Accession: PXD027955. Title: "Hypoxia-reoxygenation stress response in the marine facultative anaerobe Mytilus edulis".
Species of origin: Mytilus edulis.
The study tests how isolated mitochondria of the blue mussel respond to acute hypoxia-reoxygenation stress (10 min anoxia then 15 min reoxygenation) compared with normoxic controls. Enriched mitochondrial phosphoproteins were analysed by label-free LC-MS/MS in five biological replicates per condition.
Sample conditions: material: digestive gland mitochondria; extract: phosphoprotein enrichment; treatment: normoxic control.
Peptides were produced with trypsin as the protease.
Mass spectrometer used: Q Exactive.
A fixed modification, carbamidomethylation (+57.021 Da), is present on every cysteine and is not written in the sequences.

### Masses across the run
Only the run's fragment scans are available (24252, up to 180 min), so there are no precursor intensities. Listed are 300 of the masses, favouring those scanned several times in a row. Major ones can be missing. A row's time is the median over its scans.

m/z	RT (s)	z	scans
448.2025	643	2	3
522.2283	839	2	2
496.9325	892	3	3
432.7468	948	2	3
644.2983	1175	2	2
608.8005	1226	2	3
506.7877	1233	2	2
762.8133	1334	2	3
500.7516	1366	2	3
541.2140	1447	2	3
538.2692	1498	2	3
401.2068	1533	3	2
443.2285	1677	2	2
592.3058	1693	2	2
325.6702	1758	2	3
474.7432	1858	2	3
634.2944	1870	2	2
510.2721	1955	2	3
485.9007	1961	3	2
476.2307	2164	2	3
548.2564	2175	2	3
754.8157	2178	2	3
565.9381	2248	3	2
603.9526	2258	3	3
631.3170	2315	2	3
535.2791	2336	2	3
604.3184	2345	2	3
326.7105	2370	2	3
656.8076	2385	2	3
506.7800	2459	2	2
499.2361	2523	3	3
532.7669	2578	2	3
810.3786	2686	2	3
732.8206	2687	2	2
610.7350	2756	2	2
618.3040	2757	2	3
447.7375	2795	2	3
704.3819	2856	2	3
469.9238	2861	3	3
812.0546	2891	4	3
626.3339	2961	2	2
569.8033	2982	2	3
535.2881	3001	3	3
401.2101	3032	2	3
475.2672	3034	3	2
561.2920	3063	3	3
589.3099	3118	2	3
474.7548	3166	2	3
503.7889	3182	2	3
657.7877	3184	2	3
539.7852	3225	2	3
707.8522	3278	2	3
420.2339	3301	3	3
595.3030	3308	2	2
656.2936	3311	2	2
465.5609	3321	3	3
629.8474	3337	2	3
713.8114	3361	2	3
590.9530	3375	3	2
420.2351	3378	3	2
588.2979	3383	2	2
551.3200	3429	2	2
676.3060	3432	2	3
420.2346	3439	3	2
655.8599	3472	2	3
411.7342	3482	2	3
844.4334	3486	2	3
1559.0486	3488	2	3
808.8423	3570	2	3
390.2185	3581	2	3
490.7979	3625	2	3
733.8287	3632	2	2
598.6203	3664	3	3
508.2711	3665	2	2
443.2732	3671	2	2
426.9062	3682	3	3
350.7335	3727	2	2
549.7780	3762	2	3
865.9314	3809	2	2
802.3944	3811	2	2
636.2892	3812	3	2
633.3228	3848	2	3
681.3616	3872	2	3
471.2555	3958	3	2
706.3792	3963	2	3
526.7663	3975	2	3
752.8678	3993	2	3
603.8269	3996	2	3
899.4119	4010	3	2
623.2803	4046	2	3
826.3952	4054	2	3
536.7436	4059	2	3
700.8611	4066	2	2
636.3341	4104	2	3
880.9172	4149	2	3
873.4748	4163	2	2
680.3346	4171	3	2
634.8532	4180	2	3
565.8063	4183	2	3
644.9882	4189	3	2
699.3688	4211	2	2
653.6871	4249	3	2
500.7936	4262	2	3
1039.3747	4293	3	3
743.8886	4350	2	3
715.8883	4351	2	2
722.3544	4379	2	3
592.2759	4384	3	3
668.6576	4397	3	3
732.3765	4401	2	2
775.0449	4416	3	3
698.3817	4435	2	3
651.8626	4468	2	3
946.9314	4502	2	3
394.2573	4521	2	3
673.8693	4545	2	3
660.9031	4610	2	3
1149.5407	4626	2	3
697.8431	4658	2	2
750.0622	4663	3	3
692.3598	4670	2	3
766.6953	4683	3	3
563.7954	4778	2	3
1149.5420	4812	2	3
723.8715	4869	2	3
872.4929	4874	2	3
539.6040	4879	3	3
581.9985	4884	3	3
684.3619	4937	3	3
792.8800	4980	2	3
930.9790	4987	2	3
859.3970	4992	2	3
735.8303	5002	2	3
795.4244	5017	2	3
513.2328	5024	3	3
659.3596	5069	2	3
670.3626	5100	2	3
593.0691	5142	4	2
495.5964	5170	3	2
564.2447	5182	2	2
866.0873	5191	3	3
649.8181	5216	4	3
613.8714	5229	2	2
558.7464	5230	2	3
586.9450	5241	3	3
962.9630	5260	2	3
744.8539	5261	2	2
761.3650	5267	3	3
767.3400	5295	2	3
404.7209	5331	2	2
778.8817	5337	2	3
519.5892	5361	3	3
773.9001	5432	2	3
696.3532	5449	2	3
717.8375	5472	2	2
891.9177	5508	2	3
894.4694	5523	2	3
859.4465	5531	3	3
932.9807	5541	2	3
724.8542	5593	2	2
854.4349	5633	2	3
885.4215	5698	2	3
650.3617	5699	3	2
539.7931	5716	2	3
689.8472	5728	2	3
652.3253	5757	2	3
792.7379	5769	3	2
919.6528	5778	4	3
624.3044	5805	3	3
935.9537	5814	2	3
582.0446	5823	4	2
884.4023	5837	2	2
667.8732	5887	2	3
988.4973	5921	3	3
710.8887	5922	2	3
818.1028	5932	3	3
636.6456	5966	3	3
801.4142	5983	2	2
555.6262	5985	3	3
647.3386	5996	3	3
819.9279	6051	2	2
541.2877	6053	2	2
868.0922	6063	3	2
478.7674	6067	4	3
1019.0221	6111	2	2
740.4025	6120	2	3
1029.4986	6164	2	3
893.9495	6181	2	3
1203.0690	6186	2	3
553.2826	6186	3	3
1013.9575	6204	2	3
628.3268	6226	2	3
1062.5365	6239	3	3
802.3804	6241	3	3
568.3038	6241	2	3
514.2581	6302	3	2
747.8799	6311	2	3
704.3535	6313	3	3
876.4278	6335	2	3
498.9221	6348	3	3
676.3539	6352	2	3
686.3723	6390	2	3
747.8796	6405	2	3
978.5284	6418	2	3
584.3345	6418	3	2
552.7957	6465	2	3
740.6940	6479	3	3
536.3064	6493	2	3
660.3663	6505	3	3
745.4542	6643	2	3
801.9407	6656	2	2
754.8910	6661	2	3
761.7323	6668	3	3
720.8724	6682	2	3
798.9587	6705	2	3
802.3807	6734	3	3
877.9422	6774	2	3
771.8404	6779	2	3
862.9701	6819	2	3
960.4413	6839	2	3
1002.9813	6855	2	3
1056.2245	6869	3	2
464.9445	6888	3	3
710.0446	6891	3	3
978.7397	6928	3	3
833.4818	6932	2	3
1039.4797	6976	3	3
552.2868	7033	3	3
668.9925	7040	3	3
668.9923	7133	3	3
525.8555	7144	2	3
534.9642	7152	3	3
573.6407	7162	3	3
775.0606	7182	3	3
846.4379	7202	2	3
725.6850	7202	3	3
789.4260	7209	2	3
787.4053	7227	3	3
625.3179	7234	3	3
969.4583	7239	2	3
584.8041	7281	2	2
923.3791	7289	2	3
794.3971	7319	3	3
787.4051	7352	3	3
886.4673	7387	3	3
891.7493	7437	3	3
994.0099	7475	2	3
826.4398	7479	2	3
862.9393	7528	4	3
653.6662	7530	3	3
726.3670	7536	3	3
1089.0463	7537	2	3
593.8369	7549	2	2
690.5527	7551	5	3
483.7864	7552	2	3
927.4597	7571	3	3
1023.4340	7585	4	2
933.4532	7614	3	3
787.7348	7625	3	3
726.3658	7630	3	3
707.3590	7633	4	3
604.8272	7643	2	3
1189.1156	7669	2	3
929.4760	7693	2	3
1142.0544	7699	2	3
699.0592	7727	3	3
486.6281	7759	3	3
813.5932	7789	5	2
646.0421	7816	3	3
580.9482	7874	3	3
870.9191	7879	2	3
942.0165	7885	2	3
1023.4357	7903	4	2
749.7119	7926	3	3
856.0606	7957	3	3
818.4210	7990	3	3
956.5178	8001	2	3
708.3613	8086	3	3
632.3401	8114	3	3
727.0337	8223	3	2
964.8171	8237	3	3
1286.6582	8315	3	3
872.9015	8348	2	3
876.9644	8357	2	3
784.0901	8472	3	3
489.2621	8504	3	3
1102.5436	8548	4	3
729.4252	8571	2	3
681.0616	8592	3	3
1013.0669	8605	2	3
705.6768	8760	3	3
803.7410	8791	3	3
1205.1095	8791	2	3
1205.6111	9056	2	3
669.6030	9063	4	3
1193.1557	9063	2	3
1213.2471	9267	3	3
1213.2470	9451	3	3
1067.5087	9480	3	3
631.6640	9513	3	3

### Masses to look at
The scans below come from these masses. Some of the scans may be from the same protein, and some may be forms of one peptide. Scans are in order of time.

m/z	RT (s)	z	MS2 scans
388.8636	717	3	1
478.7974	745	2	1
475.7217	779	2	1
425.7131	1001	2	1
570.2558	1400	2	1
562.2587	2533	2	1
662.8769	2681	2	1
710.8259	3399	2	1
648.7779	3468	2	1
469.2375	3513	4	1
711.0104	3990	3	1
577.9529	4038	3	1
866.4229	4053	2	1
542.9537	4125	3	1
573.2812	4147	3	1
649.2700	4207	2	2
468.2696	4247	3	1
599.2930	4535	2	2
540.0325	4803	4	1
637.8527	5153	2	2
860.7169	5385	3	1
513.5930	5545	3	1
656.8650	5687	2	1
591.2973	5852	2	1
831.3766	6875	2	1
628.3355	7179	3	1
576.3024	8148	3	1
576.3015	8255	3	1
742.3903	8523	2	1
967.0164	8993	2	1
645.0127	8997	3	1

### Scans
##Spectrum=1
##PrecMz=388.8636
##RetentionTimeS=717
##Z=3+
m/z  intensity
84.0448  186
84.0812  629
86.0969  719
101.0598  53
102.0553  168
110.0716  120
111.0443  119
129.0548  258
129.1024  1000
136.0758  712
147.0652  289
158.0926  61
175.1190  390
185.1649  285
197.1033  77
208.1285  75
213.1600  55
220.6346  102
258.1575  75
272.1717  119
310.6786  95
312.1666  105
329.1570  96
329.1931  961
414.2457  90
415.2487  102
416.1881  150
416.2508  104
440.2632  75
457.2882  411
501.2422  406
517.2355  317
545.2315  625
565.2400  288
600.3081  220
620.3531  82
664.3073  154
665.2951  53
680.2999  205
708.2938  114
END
Fragment annotation: y1 +R at 175.12, y2 +P at 272.17, y3 +G at 329.19, y4 +K at 457.29, y5 +Y at 620.35, y5^2 at 310.68, b3 +GRD at 329.16, b4 +S at 416.19, b5 +E at 545.23, b6 +Y at 708.29, y1-17 at 158.09, y3-17 at 312.17, y4-17 at 440.26, y4-17^2 at 220.63, b2-17 at 197.10, a5 at 517.24, a6 at 680.30, E-18 immonium at 84.04, K-17 immonium at 84.08, E immonium at 102.06, Y immonium at 136.08
Likeliest peptide: GRDSEYKGPR
P(correct): 99%
Not ruled out: n/a
Protein: Protein disulfide-isomerase (MEDL_18638, A0A8S3RB33)

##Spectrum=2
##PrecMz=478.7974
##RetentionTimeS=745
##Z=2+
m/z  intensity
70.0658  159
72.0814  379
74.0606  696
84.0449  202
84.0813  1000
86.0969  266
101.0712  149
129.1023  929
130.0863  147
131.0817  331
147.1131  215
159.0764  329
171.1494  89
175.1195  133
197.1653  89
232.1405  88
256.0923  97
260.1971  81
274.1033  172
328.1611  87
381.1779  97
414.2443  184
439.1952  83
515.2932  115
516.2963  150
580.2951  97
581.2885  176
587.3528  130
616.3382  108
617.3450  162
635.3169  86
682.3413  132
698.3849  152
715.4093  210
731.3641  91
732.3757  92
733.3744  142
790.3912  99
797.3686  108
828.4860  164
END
Fragment annotation: y1 +K at 147.11, y2 +I at 260.20, y5 +AQQ at 587.35, y6 +Q at 715.41, y7 +L at 828.49, y1-18 at 129.10, y1-17 at 130.09, y6-17 at 698.38, Q-17 immonium at 84.04, K-17 immonium at 84.08, L/I immonium at 86.10, Q immonium at 101.07
Likeliest peptide: KLQAQQIK
P(correct): 99%
Not ruled out: n/a
Protein: Reverse transcriptase domain-containing protein (MEDL_55360, A0A8S3UHI3)

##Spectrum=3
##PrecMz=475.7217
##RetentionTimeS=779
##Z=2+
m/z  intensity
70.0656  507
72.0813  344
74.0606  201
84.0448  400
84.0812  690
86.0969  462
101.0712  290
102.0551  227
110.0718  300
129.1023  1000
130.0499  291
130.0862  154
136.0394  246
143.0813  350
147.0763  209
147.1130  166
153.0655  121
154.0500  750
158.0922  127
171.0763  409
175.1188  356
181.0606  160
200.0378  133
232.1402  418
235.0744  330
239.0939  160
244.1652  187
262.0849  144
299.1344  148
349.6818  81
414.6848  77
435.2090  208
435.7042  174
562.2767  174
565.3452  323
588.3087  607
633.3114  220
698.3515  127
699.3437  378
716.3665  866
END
Fragment annotation: y1 +R at 175.12, y2 +G at 232.14, y5 +LNE at 588.31, y6 +Q at 716.37, b2 +SM[Oxidation] at 235.07, y1-17 at 158.09, y6-18 at 698.35, y6-17 at 699.34, y6-18^2 at 349.68, b2-64 at 171.08, b3-64 at 299.13, E-18 immonium at 84.04, L/I immonium at 86.10, Q immonium at 101.07, E immonium at 102.06
Likeliest peptide: SM[Oxidation]QLNEGR
P(correct): 99%
Not ruled out: n/a
Protein: Phosphoinositide phospholipase C (MEDL_50961, A0A8S3UCE1)

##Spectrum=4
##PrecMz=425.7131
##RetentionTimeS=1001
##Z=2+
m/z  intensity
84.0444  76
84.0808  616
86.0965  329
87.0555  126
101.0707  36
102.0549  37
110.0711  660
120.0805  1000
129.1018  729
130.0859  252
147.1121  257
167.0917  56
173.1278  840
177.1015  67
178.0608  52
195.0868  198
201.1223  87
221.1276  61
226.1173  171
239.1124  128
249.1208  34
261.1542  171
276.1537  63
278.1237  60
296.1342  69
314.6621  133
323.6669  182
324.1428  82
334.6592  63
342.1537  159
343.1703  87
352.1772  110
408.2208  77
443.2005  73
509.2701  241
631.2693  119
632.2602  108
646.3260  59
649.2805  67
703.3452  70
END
Fragment annotation: y1 +K at 147.11, y2 +N at 261.15, y3 +F at 408.22, y4 +T at 509.27, y5 +H at 646.33, y5^2 at 323.67, y6 +G at 703.35, y6^2 at 352.18, b3 +FGH at 342.15, b4 +T at 443.20, y1-18 at 129.10, y1-17 at 130.09, y5-18^2 at 314.66, y6-18^2 at 343.17, b3-18 at 324.14, a2 at 177.10, int. GH-28 at 167.09, int. GH at 195.09, int. TF-28 at 221.13, int. HT at 239.11, int. TF at 249.12, int. GHT-18 at 278.12, int. GHT at 296.13, K-17 immonium at 84.08, N immonium at 87.06, H immonium at 110.07, F immonium at 120.08
Likeliest peptide: FGHTFNK
P(correct): 99%
Not ruled out: n/a
Protein: Protein disulfide-isomerase (MEDL_18638, A0A8S3RB33)

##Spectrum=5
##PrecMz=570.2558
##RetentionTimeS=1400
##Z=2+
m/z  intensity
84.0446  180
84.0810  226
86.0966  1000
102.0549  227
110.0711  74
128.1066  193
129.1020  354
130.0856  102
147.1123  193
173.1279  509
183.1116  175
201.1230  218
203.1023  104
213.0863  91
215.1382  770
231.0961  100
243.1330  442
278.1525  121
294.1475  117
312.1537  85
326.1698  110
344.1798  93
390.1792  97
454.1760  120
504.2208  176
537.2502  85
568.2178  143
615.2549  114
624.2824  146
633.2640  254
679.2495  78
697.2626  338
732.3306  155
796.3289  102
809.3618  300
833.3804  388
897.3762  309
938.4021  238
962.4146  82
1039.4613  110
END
Fragment annotation: y1 +K at 147.11, y2 +M[Oxidation] at 294.15, y3 +C at 454.18, y4 +N at 568.22, y5 +E at 697.26, y6 +V at 796.33, y7 +T at 897.38, b2 +LE at 243.13, b3 +T at 344.18, y1-18 at 129.10, y1-17 at 130.09, y3-64 at 390.18, y4-64 at 504.22, y5-64 at 633.26, y5-18 at 679.25, y6-64 at 732.33, y7-64 at 833.38, y8-64 at 962.41, b3-18 at 326.17, a2 at 215.14, int. TV-28 at 173.13, int. TV-18 at 183.11, int. TV at 201.12, int. ET-28 at 203.10, int. ET-18 at 213.09, int. ET at 231.10, E-18 immonium at 84.04, K-17 immonium at 84.08, L/I immonium at 86.10, E immonium at 102.05
Likeliest peptide: LETVENCM[Oxidation]K
P(correct): 99%
Not ruled out: n/a
Protein: SEC63 (MEDL_59990, A0A8S3V030)

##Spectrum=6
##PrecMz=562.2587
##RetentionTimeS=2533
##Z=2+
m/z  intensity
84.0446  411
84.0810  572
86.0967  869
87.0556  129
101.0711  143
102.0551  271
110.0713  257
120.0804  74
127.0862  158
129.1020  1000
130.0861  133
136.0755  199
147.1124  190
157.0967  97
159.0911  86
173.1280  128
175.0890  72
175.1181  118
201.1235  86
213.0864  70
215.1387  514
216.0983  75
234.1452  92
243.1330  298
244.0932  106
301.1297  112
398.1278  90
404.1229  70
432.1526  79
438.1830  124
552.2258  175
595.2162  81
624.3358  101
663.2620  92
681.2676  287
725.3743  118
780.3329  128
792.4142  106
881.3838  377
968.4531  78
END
Relative to scan 5, this peptide measures about 15.99 Da lighter. Shared peaks include that scan's b2 and y1. Moved by the same mass: that scan's y3 to 438.18, y4 to 552.23, y5 to 681.27, y6 to 780.33, y7 to 881.38.
Fragment annotation: y1 +K at 147.11, y3 +CM at 438.18, y4 +N at 552.23, y5 +E at 681.27, y6 +V at 780.33, y7 +T at 881.38, b2 +LE at 243.13, y1-18 at 129.10, y1-17 at 130.09, y5-18 at 663.26, a2 at 215.14, int. ENC at 404.12, E-18 immonium at 84.04, K-17 immonium at 84.08, L/I immonium at 86.10, N immonium at 87.06, E immonium at 102.06
Likeliest peptide: LETVENCMK
P(correct): 99%
Not ruled out: n/a
Protein: SEC63 (MEDL_59990, A0A8S3V030)

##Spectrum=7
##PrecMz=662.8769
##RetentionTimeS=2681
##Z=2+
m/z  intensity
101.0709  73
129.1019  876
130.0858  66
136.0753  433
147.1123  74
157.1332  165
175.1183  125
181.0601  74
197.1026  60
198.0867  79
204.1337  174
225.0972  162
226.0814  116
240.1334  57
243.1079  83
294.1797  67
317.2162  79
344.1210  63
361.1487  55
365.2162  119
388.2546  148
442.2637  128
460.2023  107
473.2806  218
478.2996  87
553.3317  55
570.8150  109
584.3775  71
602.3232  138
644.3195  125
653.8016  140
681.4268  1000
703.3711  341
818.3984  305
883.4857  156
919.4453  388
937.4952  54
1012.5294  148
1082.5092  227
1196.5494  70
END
Fragment annotation: y1 +K at 147.11, y2 +G at 204.13, y3 +L at 317.22, y4 +A at 388.25, y6 +PV at 584.38, y7 +P at 681.43, y9 +SD at 883.49, y10 +E at 1012.53, y11^2 +K at 570.82, b4 at 442.26, b6 +SD at 644.32, b9 +PPV at 937.50, y1-18 at 129.10, y1-17 at 130.09, a2 at 157.13, int. PPV at 294.18, int. PPVA at 365.22, int. KESD at 460.20, int. PPVAL at 478.30
Likeliest peptide: ALKESDPPVALGK
P(correct): 99%
Not ruled out: n/a
Protein: Protein disulfide-isomerase (MEDL_18638, A0A8S3RB33)

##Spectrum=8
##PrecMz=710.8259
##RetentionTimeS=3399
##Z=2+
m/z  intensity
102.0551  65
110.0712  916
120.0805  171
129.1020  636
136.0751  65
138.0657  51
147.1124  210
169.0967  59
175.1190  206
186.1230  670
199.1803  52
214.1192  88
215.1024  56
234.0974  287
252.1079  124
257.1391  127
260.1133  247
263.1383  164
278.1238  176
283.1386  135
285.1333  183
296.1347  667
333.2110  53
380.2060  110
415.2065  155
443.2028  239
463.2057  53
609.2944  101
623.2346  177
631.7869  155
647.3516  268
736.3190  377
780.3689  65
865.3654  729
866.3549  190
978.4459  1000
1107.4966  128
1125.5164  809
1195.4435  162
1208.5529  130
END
Fragment annotation: y1 +R at 175.12, y3 +CQ at 463.21, y4 +C at 623.23, y5 +L at 736.32, y6 +E at 865.37, y7 +I at 978.45, y8 +F at 1125.52, y9^2 +H at 631.79, b3 +GTH at 296.13, b4 +F at 443.20, y8-18 at 1107.50, b3-18 at 278.12, a4 at 415.21, int. HF-28 at 257.14, int. HF at 285.13, E immonium at 102.06, H immonium at 110.07, F immonium at 120.08
Likeliest peptide: GTHFIELCCQR
P(correct): 99%
Not ruled out: n/a
Protein: a variant or close relative of E6.4.1.4B (MEDL_6467, A0A8S3QBH6)

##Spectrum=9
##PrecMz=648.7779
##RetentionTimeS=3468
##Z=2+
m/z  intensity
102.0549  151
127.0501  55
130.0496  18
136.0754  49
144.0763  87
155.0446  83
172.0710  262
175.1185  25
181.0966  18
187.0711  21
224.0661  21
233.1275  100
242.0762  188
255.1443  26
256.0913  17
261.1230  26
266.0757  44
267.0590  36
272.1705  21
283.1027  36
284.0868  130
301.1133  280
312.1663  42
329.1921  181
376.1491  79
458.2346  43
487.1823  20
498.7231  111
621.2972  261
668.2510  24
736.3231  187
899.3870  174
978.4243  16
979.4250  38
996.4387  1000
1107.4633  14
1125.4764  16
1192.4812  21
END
Fragment annotation: y1 +R at 175.12, y2 +P at 272.17, y3 +G at 329.19, y4 +E at 458.23, y5 +Y at 621.30, y6 +D at 736.32, y7 +Y at 899.39, y8 +P at 996.44, y8^2 at 498.72, y9 +E at 1125.48, b2 +NG at 172.07, b3 +E at 301.11, y2-17 at 255.14, y3-17 at 312.17, y8-18 at 978.42, y9-18 at 1107.46, b2-17 at 155.04, b3-18 at 283.10, b3-17 at 284.09, a2 at 144.08, int. GE at 187.07, int. PY-28 at 233.13, int. PY at 261.12, int. PYD at 376.15, int. PYDYE at 668.25, E immonium at 102.05, Y immonium at 136.08
Likeliest peptide: NGEPYDYEGPR
P(correct): 99%
Not ruled out: n/a
Protein: Protein disulfide-isomerase (MEDL_18638, A0A8S3RB33)

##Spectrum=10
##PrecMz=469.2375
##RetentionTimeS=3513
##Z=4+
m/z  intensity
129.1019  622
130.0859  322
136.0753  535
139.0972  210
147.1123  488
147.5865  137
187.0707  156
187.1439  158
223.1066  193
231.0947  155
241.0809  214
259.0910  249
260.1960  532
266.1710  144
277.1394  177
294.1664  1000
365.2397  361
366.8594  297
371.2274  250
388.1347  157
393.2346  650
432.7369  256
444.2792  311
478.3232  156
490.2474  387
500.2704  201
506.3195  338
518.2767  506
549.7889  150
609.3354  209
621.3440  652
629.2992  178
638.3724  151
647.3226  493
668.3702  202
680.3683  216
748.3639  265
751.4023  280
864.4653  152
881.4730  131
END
Fragment annotation: y1 +K at 147.11, y2 +L at 260.20, y4 +EE at 518.28, y5 +E at 647.32, y6 +T at 748.36, b2 +RH at 294.17, b2^2 at 147.59, b3 +V at 393.23, b4 +L at 506.32, b5 +D at 621.34, b7 +KD at 864.47, b7^2 at 432.74, b8^2 +D at 490.25, y1-18 at 129.10, y1-17 at 130.09, y3-18 at 371.23, y4-18 at 500.27, b2-17 at 277.14, a2 at 266.17, a3 at 365.24, a4 at 478.32, int. TE at 231.09, int. EE-18 at 241.08, int. EE at 259.09, int. EEE at 388.13
Likeliest peptide: RHVLDKDDFTEEELK
P(correct): 99%
Not ruled out: n/a
Protein: Protein disulfide-isomerase (MEDL_18638, A0A8S3RB33)

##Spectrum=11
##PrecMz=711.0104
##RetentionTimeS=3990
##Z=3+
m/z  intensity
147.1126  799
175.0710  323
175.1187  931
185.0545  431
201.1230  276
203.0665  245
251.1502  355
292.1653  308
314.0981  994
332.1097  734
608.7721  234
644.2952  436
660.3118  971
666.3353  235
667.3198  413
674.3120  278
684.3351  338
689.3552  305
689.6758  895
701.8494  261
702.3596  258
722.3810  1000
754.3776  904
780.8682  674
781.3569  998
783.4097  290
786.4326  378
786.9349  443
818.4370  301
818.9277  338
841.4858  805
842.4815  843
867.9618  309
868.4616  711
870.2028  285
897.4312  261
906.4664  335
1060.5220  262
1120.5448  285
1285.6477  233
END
Fragment annotation: y1 +K at 147.11, y5 at 684.34, y6 +V at 783.41, y13^2 at 754.38, y14^2 +K at 818.44, b2 +DS at 203.07, b3 +E at 332.11, b12^2 at 674.31, b14^2 +VN at 780.87, y5-17 at 667.32, y13-64^2 at 722.38, y14-64^2 at 786.43, b2-18 at 185.05, b3-18 at 314.10, b11-18^2 at 608.77, a2 at 175.07, y14-64^2 13C at 786.93
Likeliest peptide: DSEYKGPRDEGIVNYM[Oxidation]IK with an M+1 precursor
P(correct): 90%
Not ruled out: n/a
Protein: Protein disulfide-isomerase (MEDL_18638, A0A8S3RB33)

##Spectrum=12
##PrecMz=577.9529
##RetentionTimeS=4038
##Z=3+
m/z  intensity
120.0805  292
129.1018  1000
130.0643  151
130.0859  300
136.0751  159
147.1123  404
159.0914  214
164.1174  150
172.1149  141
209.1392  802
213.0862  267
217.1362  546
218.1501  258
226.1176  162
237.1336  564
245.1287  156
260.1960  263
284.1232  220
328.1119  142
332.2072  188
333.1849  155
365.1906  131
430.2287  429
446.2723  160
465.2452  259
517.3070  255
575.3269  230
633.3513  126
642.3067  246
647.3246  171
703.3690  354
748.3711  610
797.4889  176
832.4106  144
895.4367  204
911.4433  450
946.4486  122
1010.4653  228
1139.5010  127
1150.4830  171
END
Fragment annotation: no assignments
Likeliest peptide: unassigned

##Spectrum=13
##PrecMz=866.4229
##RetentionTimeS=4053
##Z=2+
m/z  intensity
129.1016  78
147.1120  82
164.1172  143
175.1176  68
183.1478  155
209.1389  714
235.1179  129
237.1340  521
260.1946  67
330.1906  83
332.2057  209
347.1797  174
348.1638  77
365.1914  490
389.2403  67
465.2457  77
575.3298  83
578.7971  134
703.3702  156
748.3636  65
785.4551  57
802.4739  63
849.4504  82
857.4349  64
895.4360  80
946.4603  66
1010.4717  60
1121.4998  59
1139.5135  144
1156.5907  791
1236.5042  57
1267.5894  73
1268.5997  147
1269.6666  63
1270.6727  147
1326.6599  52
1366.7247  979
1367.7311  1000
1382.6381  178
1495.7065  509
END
Fragment annotation: no assignments
Likeliest peptide: unassigned

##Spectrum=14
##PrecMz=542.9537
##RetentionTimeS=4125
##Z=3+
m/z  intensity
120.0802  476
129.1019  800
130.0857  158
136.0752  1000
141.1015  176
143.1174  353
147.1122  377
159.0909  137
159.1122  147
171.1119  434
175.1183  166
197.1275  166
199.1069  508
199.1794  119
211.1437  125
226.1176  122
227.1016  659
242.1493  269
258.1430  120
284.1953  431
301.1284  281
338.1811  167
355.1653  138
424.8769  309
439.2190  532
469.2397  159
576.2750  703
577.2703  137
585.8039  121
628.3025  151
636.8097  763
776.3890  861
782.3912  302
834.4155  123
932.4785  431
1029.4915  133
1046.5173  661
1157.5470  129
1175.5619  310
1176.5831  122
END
Fragment annotation: y1 +K at 147.11, y3 +YE at 439.22, y4 +H at 576.28, y6 +SI at 776.39, y8 +GV at 932.48, y9 +N at 1046.52, y10 +E at 1175.56, y11^2 +P at 636.81, b2 +LG at 171.11, b3 +I at 284.20, y1-18 at 129.10, y1-17 at 130.09, y2-18 at 258.14, y9-17 at 1029.49, y10-18 at 1157.55, y11-17^2 at 628.30, a2 at 143.12, int. PE-28 at 199.11, int. PE at 227.10, int. GIA at 242.15, int. HY at 301.13, int. SIH at 338.18, Y immonium at 136.08
Likeliest peptide: LGIAPENGVSIHYEK
P(correct): 99%
Not ruled out: n/a
Protein: SPG7 (MEDL_35128, A0A8S3SYF0)

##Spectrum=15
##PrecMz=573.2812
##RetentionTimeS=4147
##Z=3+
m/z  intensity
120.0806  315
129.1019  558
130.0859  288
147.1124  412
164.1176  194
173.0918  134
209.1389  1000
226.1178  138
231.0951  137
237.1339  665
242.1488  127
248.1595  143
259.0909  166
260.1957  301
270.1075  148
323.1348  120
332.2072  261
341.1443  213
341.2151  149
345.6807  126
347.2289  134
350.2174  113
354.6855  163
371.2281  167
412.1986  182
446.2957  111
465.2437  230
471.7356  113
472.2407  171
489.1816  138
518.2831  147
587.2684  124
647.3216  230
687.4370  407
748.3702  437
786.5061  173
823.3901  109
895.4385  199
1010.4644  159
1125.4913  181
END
Relative to scan 10, the neutral mass is about 156.10 Da lighter. Shared peaks include scan 10's y1, y2, y4, y5 and y6. Moved by the same mass, divided by the ion's charge: that scan's b3 to 237.13 (b2 here), b4 to 350.22 (b3 here), b5 to 465.24 (b4 here), b7^2 to 354.69 (b6^2 here), b8^2 to 412.20 (b7^2 here).
Fragment annotation: y1 +K at 147.11, y2 +L at 260.20, y4 +EE at 518.28, y5 +E at 647.32, y6 +T at 748.37, y7 +F at 895.44, y8 +D at 1010.46, y9 +D at 1125.49, b2 +HV at 237.13, b3 +L at 350.22, b4 +D at 465.24, b6^2 +KD at 354.69, b7 +D at 823.39, b7^2 at 412.20, y1-18 at 129.10, y1-17 at 130.09, y3-18 at 371.23, b3-18 at 332.21, b6-18^2 at 345.68, a2 at 209.14, int. TE at 231.10, int. EE at 259.09, int. LDKD at 472.24, int. TEEE at 489.18, F immonium at 120.08
Likeliest peptide: HVLDKDDFTEEELK
P(correct): 99%
Not ruled out: n/a
Protein: Protein disulfide-isomerase (MEDL_18638, A0A8S3RB33)
Further peaks fit a co-eluting peptide: EASAVLQVVTK/2 at m/z 572.83, with y2 at 248.16, y3 at 347.23, y4 at 446.30, y6 at 687.44, y7 at 786.51

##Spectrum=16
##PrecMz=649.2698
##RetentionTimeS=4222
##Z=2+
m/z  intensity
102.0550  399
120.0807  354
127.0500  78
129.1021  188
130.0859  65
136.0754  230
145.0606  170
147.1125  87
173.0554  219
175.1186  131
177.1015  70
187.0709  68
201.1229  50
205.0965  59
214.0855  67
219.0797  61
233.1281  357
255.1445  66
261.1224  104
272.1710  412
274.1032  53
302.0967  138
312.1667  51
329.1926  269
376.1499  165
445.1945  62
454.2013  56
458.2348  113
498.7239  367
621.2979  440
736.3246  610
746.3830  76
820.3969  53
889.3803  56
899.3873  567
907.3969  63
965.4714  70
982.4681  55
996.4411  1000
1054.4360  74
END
Relative to scan 9, this peptide measures about 0.98 Da heavier. Shared peaks include scan 9's y2, y3, y4, y5, y6, y7, y8 and y8^2. Shifted by that mass: that scan's b2 to 173.06, b3 to 302.10.
Fragment annotation: y1 +R at 175.12, y2 +P at 272.17, y3 +G at 329.19, y4 +E at 458.23, y5 +Y at 621.30, y6 +D at 736.32, y7 +Y at 899.39, y8 +P at 996.44, y8^2 at 498.72, b2 +N[Deamidated]G at 173.06, b3 +E at 302.10, y2-17 at 255.14, y3-17 at 312.17, a2 at 145.06, a3 at 274.10, int. GE at 187.07, int. PY-28 at 233.13, int. PY at 261.12, int. PYD at 376.15, E immonium at 102.06, Y immonium at 136.08
Likeliest peptide: N[Deamidated]GEPYDYEGPR
P(correct): 98%
Not ruled out: n/a
Protein: Protein disulfide-isomerase (MEDL_18638, A0A8S3RB33)

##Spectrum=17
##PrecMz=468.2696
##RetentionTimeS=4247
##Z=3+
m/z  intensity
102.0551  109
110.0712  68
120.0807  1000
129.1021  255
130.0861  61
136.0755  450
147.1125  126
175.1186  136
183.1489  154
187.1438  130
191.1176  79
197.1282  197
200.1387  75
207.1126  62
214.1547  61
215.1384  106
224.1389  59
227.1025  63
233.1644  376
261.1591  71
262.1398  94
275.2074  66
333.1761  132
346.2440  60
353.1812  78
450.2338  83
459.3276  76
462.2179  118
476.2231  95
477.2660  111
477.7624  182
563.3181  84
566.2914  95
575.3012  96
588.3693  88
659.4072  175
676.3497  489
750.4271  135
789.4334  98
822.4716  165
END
Fragment annotation: y1 +K at 147.11, y2 +K at 275.21, y3 +A at 346.24, y4 +L at 459.33, y5 +E at 588.37, y6 +A at 659.41, y7 +Y at 822.47, y1-18 at 129.10, y1-17 at 130.09, b2-18 at 224.14, b3-18 at 353.18, b4-18 at 450.23, b5-18 at 563.32, a2 at 214.15, E immonium at 102.06, Y immonium at 136.08
Likeliest peptide: QIEPIYAELAKK
P(correct): 99%
Not ruled out: n/a
Protein: Protein disulfide-isomerase (MEDL_18638, A0A8S3RB33)

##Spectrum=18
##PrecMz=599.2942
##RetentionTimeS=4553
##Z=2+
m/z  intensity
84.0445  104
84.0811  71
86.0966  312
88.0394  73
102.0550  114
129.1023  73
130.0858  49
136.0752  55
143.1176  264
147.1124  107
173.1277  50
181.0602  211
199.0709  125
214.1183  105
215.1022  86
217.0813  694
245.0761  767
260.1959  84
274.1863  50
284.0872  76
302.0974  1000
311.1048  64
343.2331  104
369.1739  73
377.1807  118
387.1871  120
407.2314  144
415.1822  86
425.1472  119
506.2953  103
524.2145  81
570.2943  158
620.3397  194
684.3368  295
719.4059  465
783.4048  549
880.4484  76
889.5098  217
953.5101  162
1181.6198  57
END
Fragment annotation: y1 +K at 147.11, y2 +I at 260.20, y3 +M[Oxidation] at 407.23, y4 +Y at 570.29, y5 +N at 684.34, y6 +V at 783.40, y8 +GI at 953.51, b2 +DE at 245.08, b3 +G at 302.10, b4 +I at 415.18, y1-18 at 129.10, y1-17 at 130.09, y3-64 at 343.23, y4-64 at 506.30, y5-64 at 620.34, y6-64 at 719.41, y8-64 at 889.51, b3-18 at 284.09, a1 at 88.04, a2 at 217.08, a4 at 387.19, int. VN at 214.12, int. YM[Oxidation] at 311.10, int. VNY at 377.18, int. NYM[Oxidation] at 425.15, int. VNYM[Oxidation] at 524.21, E-18 immonium at 84.04, K-17 immonium at 84.08, L/I immonium at 86.10, E immonium at 102.06, Y immonium at 136.08
Likeliest peptide: DEGIVNYM[Oxidation]IK
P(correct): 99%
Not ruled out: n/a
Protein: Protein disulfide-isomerase (MEDL_18638, A0A8S3RB33)

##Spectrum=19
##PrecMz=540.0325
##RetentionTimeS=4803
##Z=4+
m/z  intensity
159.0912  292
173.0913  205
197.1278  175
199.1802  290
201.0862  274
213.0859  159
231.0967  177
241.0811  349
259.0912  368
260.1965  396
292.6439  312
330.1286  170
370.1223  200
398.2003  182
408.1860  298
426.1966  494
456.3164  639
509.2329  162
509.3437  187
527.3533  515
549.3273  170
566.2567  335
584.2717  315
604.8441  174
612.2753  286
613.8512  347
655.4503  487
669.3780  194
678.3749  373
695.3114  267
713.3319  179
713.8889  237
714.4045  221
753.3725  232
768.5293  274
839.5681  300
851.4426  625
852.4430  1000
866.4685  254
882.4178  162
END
Fragment annotation: y2 +IK at 260.20, y4 +PV at 456.32, y5 +A at 527.35, y6 +K at 655.45, y7 +L at 768.53, y8 +A at 839.57, y10^2 +EE at 549.33, y11^2 +E at 613.85, y12^2 +E at 678.37, y13^2 +A at 713.89, y11-18^2 at 604.84, b4-18 at 426.20, b5-18 at 612.28, b6-18 at 713.33, int. TA at 173.09, int. PV at 197.13, int. AE at 201.09, int. EE-28 at 231.10, int. EE-18 at 241.08, int. EE at 259.09, int. AEE at 330.13, W immonium at 159.09
Likeliest peptide: EGKEWTAEEEEALKAPVIK
P(correct): 99%
Not ruled out: n/a
Protein: E6.4.1.4B (MEDL_6467, A0A8S3QBH6)

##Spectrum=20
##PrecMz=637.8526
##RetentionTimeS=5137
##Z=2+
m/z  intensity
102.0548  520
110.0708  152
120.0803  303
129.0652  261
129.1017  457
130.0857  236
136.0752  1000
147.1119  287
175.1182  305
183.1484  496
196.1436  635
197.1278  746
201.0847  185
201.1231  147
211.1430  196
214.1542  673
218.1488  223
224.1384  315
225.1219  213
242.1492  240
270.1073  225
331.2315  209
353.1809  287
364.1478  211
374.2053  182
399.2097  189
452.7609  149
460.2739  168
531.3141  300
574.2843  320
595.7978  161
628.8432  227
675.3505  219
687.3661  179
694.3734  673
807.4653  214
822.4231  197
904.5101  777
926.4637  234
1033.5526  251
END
Relative to scan 17, the neutral mass is about 128.10 Da lighter. The peaks in common include scan 17's y1. Moved by the same mass: that scan's y3 to 218.15 (y2 here), y4 to 331.23 (y3 here), y5 to 460.27 (y4 here), y6 to 531.31 (y5 here), y7 to 694.37 (y6 here).
Fragment annotation: y1 +K at 147.11, y2 +A at 218.15, y3 +L at 331.23, y4 +E at 460.27, y5 +A at 531.31, y6 +Y at 694.37, y7 +I at 807.47, y8 +P at 904.51, y8^2 at 452.76, y9 +E at 1033.55, b2 +QI at 242.15, y1-18 at 129.10, y1-17 at 130.09, y2-17 at 201.12, b2-18 at 224.14, b2-17 at 225.12, b3-18 at 353.18, b8-18 at 926.46, a2 at 214.15, precursor-18^2 at 628.84, int. PI-28 at 183.15, int. AE at 201.08, int. PI at 211.14, int. YAE at 364.15, int. PIY at 374.21, int. PIYAE at 574.28, int. PIYAEL at 687.37, E immonium at 102.05, Y immonium at 136.08
Likeliest peptide: QIEPIYAELAK
P(correct): 99%
Not ruled out: n/a
Protein: Protein disulfide-isomerase (MEDL_18638, A0A8S3RB33)

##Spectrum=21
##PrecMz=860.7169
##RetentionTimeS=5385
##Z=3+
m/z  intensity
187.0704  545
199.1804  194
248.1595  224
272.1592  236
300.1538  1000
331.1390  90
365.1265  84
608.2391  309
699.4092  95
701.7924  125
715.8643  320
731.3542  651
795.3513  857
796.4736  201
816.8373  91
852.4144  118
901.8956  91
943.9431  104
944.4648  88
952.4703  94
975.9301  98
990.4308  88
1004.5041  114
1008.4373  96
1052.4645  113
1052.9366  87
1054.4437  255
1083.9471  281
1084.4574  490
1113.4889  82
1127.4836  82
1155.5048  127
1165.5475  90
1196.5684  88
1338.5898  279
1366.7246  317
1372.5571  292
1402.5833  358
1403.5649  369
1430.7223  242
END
Fragment annotation: y2 +TK at 248.16, y7 at 795.35, y10 +GSD at 1054.44, y13 +PNH at 1402.58, y13^2 at 701.79, y15^2 +TE at 816.84, y17^2 +GL at 901.90, y20^2 +GCF at 1083.95, b2 +GE at 187.07, b3 +L at 300.15, y7-64 at 731.35, y10-64 at 990.43, y11-64 at 1127.48, y13-64 at 1338.59, b19-18^2 at 975.93, a3 at 272.16, int. IGC at 331.14, int. GCF at 365.13, int. PNHGSD at 608.24, y20^2 13C at 1084.46
Likeliest peptide: GELIGCFGLTEPNHGSDPSSM[Oxidation]ETK with an M+1 precursor
P(correct): 90%
Not ruled out: n/a
Protein: glutaryl-CoA dehydrogenase (ETF) (MEDL_34585, A0A8S3SK48)

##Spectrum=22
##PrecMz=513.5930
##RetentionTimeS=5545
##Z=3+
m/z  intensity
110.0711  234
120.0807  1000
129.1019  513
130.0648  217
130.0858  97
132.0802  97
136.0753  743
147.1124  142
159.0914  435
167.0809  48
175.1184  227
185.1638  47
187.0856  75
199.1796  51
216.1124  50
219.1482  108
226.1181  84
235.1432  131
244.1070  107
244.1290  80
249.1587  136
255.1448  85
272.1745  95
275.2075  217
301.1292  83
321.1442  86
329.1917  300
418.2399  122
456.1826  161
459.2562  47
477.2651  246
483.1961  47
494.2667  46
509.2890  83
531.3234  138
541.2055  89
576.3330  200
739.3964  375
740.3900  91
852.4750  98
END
Fragment annotation: y1 +K at 147.11, y2 +K at 275.21, y4 +SD at 477.27, y5 +V at 576.33, y6 +Y at 739.40, y7 +L at 852.48, y1-18 at 129.10, y1-17 at 130.09, y4-18 at 459.26, b4-18 at 483.20, Y immonium at 136.08, W immonium at 159.09
Likeliest peptide: QEGWWLYVSDKK
P(correct): 99%
Not ruled out: n/a
Protein: SEC63 (MEDL_59990, A0A8S3V030)

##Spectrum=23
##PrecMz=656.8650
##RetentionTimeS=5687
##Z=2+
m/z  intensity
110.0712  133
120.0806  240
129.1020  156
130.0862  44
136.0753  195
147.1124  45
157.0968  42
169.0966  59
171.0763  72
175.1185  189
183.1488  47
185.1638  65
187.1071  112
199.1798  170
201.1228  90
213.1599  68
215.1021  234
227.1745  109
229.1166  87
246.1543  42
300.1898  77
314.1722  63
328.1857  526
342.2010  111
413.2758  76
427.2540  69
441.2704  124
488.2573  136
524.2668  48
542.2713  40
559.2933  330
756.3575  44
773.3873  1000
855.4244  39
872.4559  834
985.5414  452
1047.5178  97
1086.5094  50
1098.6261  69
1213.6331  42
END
Fragment annotation: y1 +R at 175.12, y2 +A at 246.15, y4 +NQ at 488.26, y5 +A at 559.29, y7 +DV at 773.39, y8 +V at 872.46, y9 +L at 985.54, y10 +I at 1098.63, b2 +VD at 215.10, b3 +I at 328.19, b4 +L at 441.27, y5-17 at 542.27, y7-17 at 756.36, y8-17 at 855.42, a2 at 187.11, a3 at 300.19, a4 at 413.28, int. LV-28 at 185.16, int. IL-28 at 199.18, int. DI-28 at 201.12, int. LV at 213.16, int. IL at 227.17, int. DI at 229.12, int. VDV at 314.17, int. DIL at 342.20, int. LVDV at 427.25
Likeliest peptide: VDILVDVANQAR
P(correct): 99%
Not ruled out: n/a
Protein: Protein disulfide-isomerase (MEDL_18638, A0A8S3RB33)

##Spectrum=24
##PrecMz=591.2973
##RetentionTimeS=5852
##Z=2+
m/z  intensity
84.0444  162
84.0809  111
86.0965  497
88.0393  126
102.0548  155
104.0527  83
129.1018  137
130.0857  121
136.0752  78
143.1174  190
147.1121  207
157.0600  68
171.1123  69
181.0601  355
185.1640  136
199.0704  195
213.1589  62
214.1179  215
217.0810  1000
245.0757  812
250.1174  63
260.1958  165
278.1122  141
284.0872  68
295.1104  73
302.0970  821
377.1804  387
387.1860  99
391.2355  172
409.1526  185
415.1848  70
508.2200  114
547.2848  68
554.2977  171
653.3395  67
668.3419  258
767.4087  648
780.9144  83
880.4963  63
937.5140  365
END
Compared with scan 18, this peptide measures about 15.99 Da lighter. Shared peaks include scan 18's b2, b3, b4, y1 and y2. Shifted by that mass: scan 18's y3 to 391.24, y4 to 554.30, y5 to 668.34, y6 to 767.41, y8 to 937.51.
Fragment annotation: y1 +K at 147.11, y2 +I at 260.20, y3 +M at 391.24, y4 +Y at 554.30, y5 +N at 668.34, y6 +V at 767.41, y7 +I at 880.50, y8 +G at 937.51, b2 +DE at 245.08, b3 +G at 302.10, b4 +I at 415.18, y1-18 at 129.10, y1-17 at 130.09, b3-18 at 284.09, a1 at 88.04, a2 at 217.08, a4 at 387.19, int. GI-28 at 143.12, int. GI at 171.11, int. IV-28 at 185.16, int. IV at 213.16, int. VN at 214.12, int. NY-28 at 250.12, int. NY at 278.11, int. YM at 295.11, int. VNY at 377.18, int. NYM at 409.15, int. VNYM at 508.22, E-18 immonium at 84.04, K-17 immonium at 84.08, L/I immonium at 86.10, E immonium at 102.05, M immonium at 104.05, Y immonium at 136.08
Likeliest peptide: DEGIVNYMIK
P(correct): 99%
Not ruled out: n/a
Protein: Protein disulfide-isomerase (MEDL_18638, A0A8S3RB33)

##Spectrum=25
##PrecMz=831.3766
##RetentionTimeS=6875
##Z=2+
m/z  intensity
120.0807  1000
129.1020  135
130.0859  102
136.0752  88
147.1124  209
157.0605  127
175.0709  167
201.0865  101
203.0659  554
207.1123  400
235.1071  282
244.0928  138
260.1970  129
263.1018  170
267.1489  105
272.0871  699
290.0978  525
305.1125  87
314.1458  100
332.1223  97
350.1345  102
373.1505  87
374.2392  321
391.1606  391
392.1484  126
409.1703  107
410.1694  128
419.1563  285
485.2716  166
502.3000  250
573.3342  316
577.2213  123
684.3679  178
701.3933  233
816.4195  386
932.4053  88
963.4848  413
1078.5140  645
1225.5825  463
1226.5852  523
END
Fragment annotation: y1 +K at 147.11, y2 +I at 260.20, y3 +N at 374.24, y4 +Q at 502.30, y5 +A at 573.33, y6 +Q at 701.39, y7 +D at 816.42, y8 +F at 963.48, y9 +D at 1078.51, y10 +F at 1225.58, b2 +SD at 203.07, b3 +S at 290.10, y1-18 at 129.10, y1-17 at 130.09, y4-17 at 485.27, y6-17 at 684.37, b3-18 at 272.09, b4-18 at 419.16, a2 at 175.07, int. SF-28 at 207.11, int. SF at 235.11, int. DQ at 244.09, int. FD at 263.10, int. AQN at 314.15, int. DSF-18 at 332.12, int. DSF at 350.13, int. FDQ at 391.16, int. FFD at 410.17, F immonium at 120.08, y10 13C at 1226.59
Likeliest peptide: SDSFFDFDQAQNIK
P(correct): 99%
Not ruled out: n/a
Protein: SEC63 (MEDL_59990, A0A8S3V030)

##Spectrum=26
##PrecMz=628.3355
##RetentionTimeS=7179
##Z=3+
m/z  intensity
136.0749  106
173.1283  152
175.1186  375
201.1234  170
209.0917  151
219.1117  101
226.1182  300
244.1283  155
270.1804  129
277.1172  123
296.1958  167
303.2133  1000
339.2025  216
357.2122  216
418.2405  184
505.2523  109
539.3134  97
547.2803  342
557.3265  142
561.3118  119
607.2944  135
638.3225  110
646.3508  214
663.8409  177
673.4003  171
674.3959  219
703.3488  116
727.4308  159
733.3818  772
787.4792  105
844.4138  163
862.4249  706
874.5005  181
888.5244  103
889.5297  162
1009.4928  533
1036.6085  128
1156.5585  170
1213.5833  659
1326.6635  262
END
Fragment annotation: y1 +R at 175.12, y2 +K at 303.21, y3 +D at 418.24, y4 +E at 547.28, y5 +V at 646.35, y6 +S at 733.38, y7 +E at 862.42, y8 +F at 1009.49, y8^2 at 505.25, y9 +F at 1156.56, y10 +G at 1213.58, y10^2 at 607.29, y11 +I at 1326.66, y11^2 at 663.84, b2 +DK at 244.13, b3 +L at 357.21, b5 +TV at 557.33, b7 +IG at 727.43, b8 +F at 874.50, y7-18 at 844.41, b2-18 at 226.12, b3-18 at 339.20, b5-18 at 539.31, int. TV-28 at 173.13, int. TV at 201.12, int. VIG at 270.18, int. FE at 277.12
Likeliest peptide: DKLTVIGFFESVEDKR
P(correct): 99%
Not ruled out: n/a
Protein: Protein disulfide-isomerase (MEDL_18638, A0A8S3RB33)

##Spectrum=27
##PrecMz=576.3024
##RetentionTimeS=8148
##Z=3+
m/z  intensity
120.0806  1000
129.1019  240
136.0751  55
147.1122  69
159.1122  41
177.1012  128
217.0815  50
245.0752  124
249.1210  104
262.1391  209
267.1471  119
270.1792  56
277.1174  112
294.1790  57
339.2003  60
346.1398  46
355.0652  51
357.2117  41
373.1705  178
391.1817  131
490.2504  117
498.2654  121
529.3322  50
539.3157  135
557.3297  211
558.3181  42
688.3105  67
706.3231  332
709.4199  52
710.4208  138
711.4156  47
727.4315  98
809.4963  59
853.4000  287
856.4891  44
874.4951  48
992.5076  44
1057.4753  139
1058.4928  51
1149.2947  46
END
Relative to scan 26, this peptide measures about 156.10 Da lighter. Recurring here: that scan's b3, b5, b7 and b8. Shifted by that mass: that scan's y2 to 147.11 (y1 here), y3 to 262.14 (y2 here), y4 to 391.18 (y3 here), y5 to 490.25 (y4 here), y7 to 706.32 (y6 here).
Fragment annotation: y1 +K at 147.11, y2 +D at 262.14, y3 +E at 391.18, y4 +V at 490.25, y6 +ES at 706.32, y7 +F at 853.40, y9 +GF at 1057.48, b3 +DKL at 357.21, b5 +TV at 557.33, b7 +IG at 727.43, b8 +F at 874.50, y1-18 at 129.10, y3-18 at 373.17, y6-18 at 688.31, b3-18 at 339.20, b5-18 at 539.32, b7-18 at 709.42, b8-18 at 856.49, a5 at 529.33, int. ES at 217.08, int. ED at 245.08, int. FE-28 at 249.12, int. VIG at 270.18, int. FE at 277.12, F immonium at 120.08
Likeliest peptide: DKLTVIGFFESVEDK
P(correct): 99%
Not ruled out: n/a
Protein: Protein disulfide-isomerase (MEDL_18638, A0A8S3RB33)

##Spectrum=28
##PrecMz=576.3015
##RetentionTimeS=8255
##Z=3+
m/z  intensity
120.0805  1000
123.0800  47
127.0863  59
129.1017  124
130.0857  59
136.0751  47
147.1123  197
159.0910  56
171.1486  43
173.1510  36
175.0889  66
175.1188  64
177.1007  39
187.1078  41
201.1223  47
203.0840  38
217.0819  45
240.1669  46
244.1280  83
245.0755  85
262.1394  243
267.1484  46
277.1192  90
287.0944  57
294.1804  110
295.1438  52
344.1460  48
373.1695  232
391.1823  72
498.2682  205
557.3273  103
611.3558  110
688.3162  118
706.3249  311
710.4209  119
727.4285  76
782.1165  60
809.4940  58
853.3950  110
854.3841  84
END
The same precursor as scan 27, but 2 min later. Shared peaks include scan 27's b5, b7, y1, y2, y3, y6 and y7.
Fragment annotation: y1 +K at 147.11, y2 +D at 262.14, y3 +E at 391.18, y6 +ESV at 706.32, y7 +F at 853.40, b2 +DK at 244.13, b5 +LTV at 557.33, b7 +IG at 727.43, y1-18 at 129.10, y1-17 at 130.09, y3-18 at 373.17, y6-18 at 688.32, int. SV at 187.11, int. TV at 201.12, int. ES at 217.08, int. ED at 245.08, int. FF-28 at 267.15, int. FE at 277.12, int. FF at 295.14, int. VED at 344.15, F immonium at 120.08
Likeliest peptide: DKLTVIGFFESVEDK
P(correct): 99%
Not ruled out: n/a
Protein: Protein disulfide-isomerase (MEDL_18638, A0A8S3RB33)

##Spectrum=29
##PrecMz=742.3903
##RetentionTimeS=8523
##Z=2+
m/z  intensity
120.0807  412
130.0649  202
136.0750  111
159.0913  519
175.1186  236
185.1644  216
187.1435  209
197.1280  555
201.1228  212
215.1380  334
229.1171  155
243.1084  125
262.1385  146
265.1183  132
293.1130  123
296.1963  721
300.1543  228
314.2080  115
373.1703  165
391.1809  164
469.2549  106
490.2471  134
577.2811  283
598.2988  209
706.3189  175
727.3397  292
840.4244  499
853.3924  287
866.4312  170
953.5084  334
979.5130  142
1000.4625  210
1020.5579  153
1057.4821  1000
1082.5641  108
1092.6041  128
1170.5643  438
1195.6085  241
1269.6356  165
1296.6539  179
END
Against scan 28, the neutral mass is about 243.12 Da lighter. The peaks in common include scan 28's y2, y3, y6 and y7. Shifted by that mass: that scan's b5 to 314.21 (b3 here).
Fragment annotation: y2 +DK at 262.14, y3 +E at 391.18, y4 +V at 490.25, y5 +S at 577.28, y6 +E at 706.32, y7 +F at 853.39, y8 +F at 1000.46, y9 +G at 1057.48, y10 +I at 1170.56, y11 +V at 1269.64, b2 +LT at 215.14, b3 +V at 314.21, y3-18 at 373.17, b2-18 at 197.13, b3-18 at 296.20, a2 at 187.14, int. TV at 201.12, int. VE at 229.12, F immonium at 120.08
Likeliest peptide: LTVIGFFESVEDK
P(correct): 99%
Not ruled out: n/a
Protein: Protein disulfide-isomerase (MEDL_18638, A0A8S3RB33)
Further peaks fit a co-eluting peptide: WTNQLLEEFFR/2 at m/z 741.87, with y1 at 175.12, y3 at 469.25, y4 at 598.30, y5 at 727.34, y6 at 840.42, y7 at 953.51, y9 at 1195.61, y10 at 1296.65

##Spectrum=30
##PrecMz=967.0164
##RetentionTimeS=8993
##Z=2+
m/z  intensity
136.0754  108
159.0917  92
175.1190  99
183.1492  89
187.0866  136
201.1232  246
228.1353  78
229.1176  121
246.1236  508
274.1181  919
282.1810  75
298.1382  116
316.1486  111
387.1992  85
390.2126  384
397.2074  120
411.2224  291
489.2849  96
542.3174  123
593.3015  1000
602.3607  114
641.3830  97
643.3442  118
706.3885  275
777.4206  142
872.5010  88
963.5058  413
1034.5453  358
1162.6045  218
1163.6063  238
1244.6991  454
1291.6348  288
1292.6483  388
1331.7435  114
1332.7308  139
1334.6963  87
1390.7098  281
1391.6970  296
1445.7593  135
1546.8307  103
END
Fragment annotation: y3 +WGK at 390.21, y4 +V at 489.28, y5 +I at 602.36, y11 at 1244.70, y12 +S at 1331.74, y13 +N at 1445.76, y14 +T at 1546.83, b2 +SW at 274.12, b3 +I at 387.20, a2 at 246.12, int. PIA at 282.18, int. PIAD at 397.21, int. PIADVF at 643.34, W immonium at 159.09
Likeliest peptide: SWITNSPIADVFIVWGK
P(correct): 98%
Not ruled out: n/a
Protein: glutaryl-CoA dehydrogenase (ETF) (MEDL_34585, A0A8S3SK48)
Further peaks fit a co-eluting peptide: DISLLVEQAWAIPTYGR/2 at m/z 966.51, with y1 at 175.12, b2 at 229.12, b3 at 316.15, b5 at 542.32, y5 at 593.30, b6 at 641.38, y6 at 706.39, y7 at 777.42, y8 at 963.51, y9 at 1034.55, y10 at 1162.60, y11 at 1291.63, y12 at 1390.71

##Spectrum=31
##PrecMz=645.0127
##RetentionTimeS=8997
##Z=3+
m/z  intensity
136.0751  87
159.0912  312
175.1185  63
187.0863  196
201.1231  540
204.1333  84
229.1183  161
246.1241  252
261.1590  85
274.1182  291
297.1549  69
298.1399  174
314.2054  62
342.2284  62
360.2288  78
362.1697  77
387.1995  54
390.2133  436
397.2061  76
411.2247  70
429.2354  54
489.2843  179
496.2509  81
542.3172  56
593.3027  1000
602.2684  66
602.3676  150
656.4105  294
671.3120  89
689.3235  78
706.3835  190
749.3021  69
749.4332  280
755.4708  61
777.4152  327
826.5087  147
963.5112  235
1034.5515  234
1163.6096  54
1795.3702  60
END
The same neutral mass as scan 30, in a different charge state and at about the same time. Shared peaks include that scan's b2, b3, y3, y4 and y5.
Fragment annotation: y2 +GK at 204.13, y3 +W at 390.21, y4 +V at 489.28, y5 +I at 602.37, y6 +F at 749.43, y8 +DV at 963.51, y9 +A at 1034.55, b2 +SW at 274.12, b3 +I at 387.20, b6 +TNS at 689.32, b6-18 at 671.31, a2 at 246.12, int. VFI at 360.23, int. DVF at 362.17, int. PIAD at 397.21, W immonium at 159.09
Likeliest peptide: SWITNSPIADVFIVWGK
P(correct): 99%
Not ruled out: n/a
Protein: glutaryl-CoA dehydrogenase (ETF) (MEDL_34585, A0A8S3SK48)

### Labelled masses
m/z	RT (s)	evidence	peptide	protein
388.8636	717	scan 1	GRDSEYKGPR	Protein disulfide-isomerase (A0A8S3RB33)
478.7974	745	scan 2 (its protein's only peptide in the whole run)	KLQAQQIK	Reverse transcriptase domain-containing protein (A0A8S3UHI3) (rests on one peptide)
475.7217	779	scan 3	SM[Oxidation]QLNEGR	Phosphoinositide phospholipase C (A0A8S3UCE1)
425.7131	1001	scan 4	FGHTFNK	Protein disulfide-isomerase (A0A8S3RB33)
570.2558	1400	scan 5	LETVENCM[Oxidation]K	SEC63 (A0A8S3V030)
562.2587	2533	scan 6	LETVENCMK	SEC63 (A0A8S3V030)
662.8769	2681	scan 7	ALKESDPPVALGK	Protein disulfide-isomerase (A0A8S3RB33)
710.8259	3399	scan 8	GTHFIELCCQR	a variant or close relative of E6.4.1.4B (A0A8S3QBH6)
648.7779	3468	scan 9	NGEPYDYEGPR	Protein disulfide-isomerase (A0A8S3RB33)
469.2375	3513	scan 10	RHVLDKDDFTEEELK	Protein disulfide-isomerase (A0A8S3RB33)
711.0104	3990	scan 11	DSEYKGPRDEGIVNYM[Oxidation]IK with an M+1 precursor	Protein disulfide-isomerase (A0A8S3RB33)
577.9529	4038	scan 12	no label	-
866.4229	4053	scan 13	no label	-
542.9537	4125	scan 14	LGIAPENGVSIHYEK	SPG7 (A0A8S3SYF0)
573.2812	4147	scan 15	HVLDKDDFTEEELK	Protein disulfide-isomerase (A0A8S3RB33)
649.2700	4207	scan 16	N[Deamidated]GEPYDYEGPR	Protein disulfide-isomerase (A0A8S3RB33)
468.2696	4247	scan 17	QIEPIYAELAKK	Protein disulfide-isomerase (A0A8S3RB33)
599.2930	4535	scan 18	DEGIVNYM[Oxidation]IK	Protein disulfide-isomerase (A0A8S3RB33)
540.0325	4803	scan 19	EGKEWTAEEEEALKAPVIK	E6.4.1.4B (A0A8S3QBH6)
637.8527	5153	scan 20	QIEPIYAELAK	Protein disulfide-isomerase (A0A8S3RB33)
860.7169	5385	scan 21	GELIGCFGLTEPNHGSDPSSM[Oxidation]ETK with an M+1 precursor	glutaryl-CoA dehydrogenase (ETF) (A0A8S3SK48)
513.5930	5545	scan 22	QEGWWLYVSDKK	SEC63 (A0A8S3V030)
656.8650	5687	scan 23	VDILVDVANQAR	Protein disulfide-isomerase (A0A8S3RB33)
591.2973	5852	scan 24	DEGIVNYMIK	Protein disulfide-isomerase (A0A8S3RB33)
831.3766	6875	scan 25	SDSFFDFDQAQNIK	SEC63 (A0A8S3V030)
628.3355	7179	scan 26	DKLTVIGFFESVEDKR	Protein disulfide-isomerase (A0A8S3RB33)
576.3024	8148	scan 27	DKLTVIGFFESVEDK	Protein disulfide-isomerase (A0A8S3RB33)
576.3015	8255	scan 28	DKLTVIGFFESVEDK	Protein disulfide-isomerase (A0A8S3RB33)
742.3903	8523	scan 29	LTVIGFFESVEDK	Protein disulfide-isomerase (A0A8S3RB33)
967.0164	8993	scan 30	SWITNSPIADVFIVWGK	glutaryl-CoA dehydrogenase (ETF) (A0A8S3SK48)
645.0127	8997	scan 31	SWITNSPIADVFIVWGK	glutaryl-CoA dehydrogenase (ETF) (A0A8S3SK48)

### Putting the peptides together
- Scans 1, 4, 7, 9, 10, 11, 15, 16, 17, 18, 20, 23, 24, 26, 27, 28 and 29: 14 peptides of Protein disulfide-isomerase (MEDL_18638, A0A8S3RB33). These scans cover residues 83-95, 121-131, 237-256, 278-305, 310-316, 345-359 and 534-545 of its 617 residues.
- Scans 5, 6, 22 and 25: 3 peptides of SEC63 (MEDL_59990, A0A8S3V030). These scans cover residues 368-376, 659-670 and 711-724 of its 765 residues.
- Scans 8 and 19: 2 peptides of E6.4.1.4B (MEDL_6467, A0A8S3QBH6) or of its close relatives.
- Scans 21, 30 and 31: 2 peptides of glutaryl-CoA dehydrogenase (ETF) (MEDL_34585, A0A8S3SK48). These scans cover residues 169-192 and 209-225 of its 437 residues.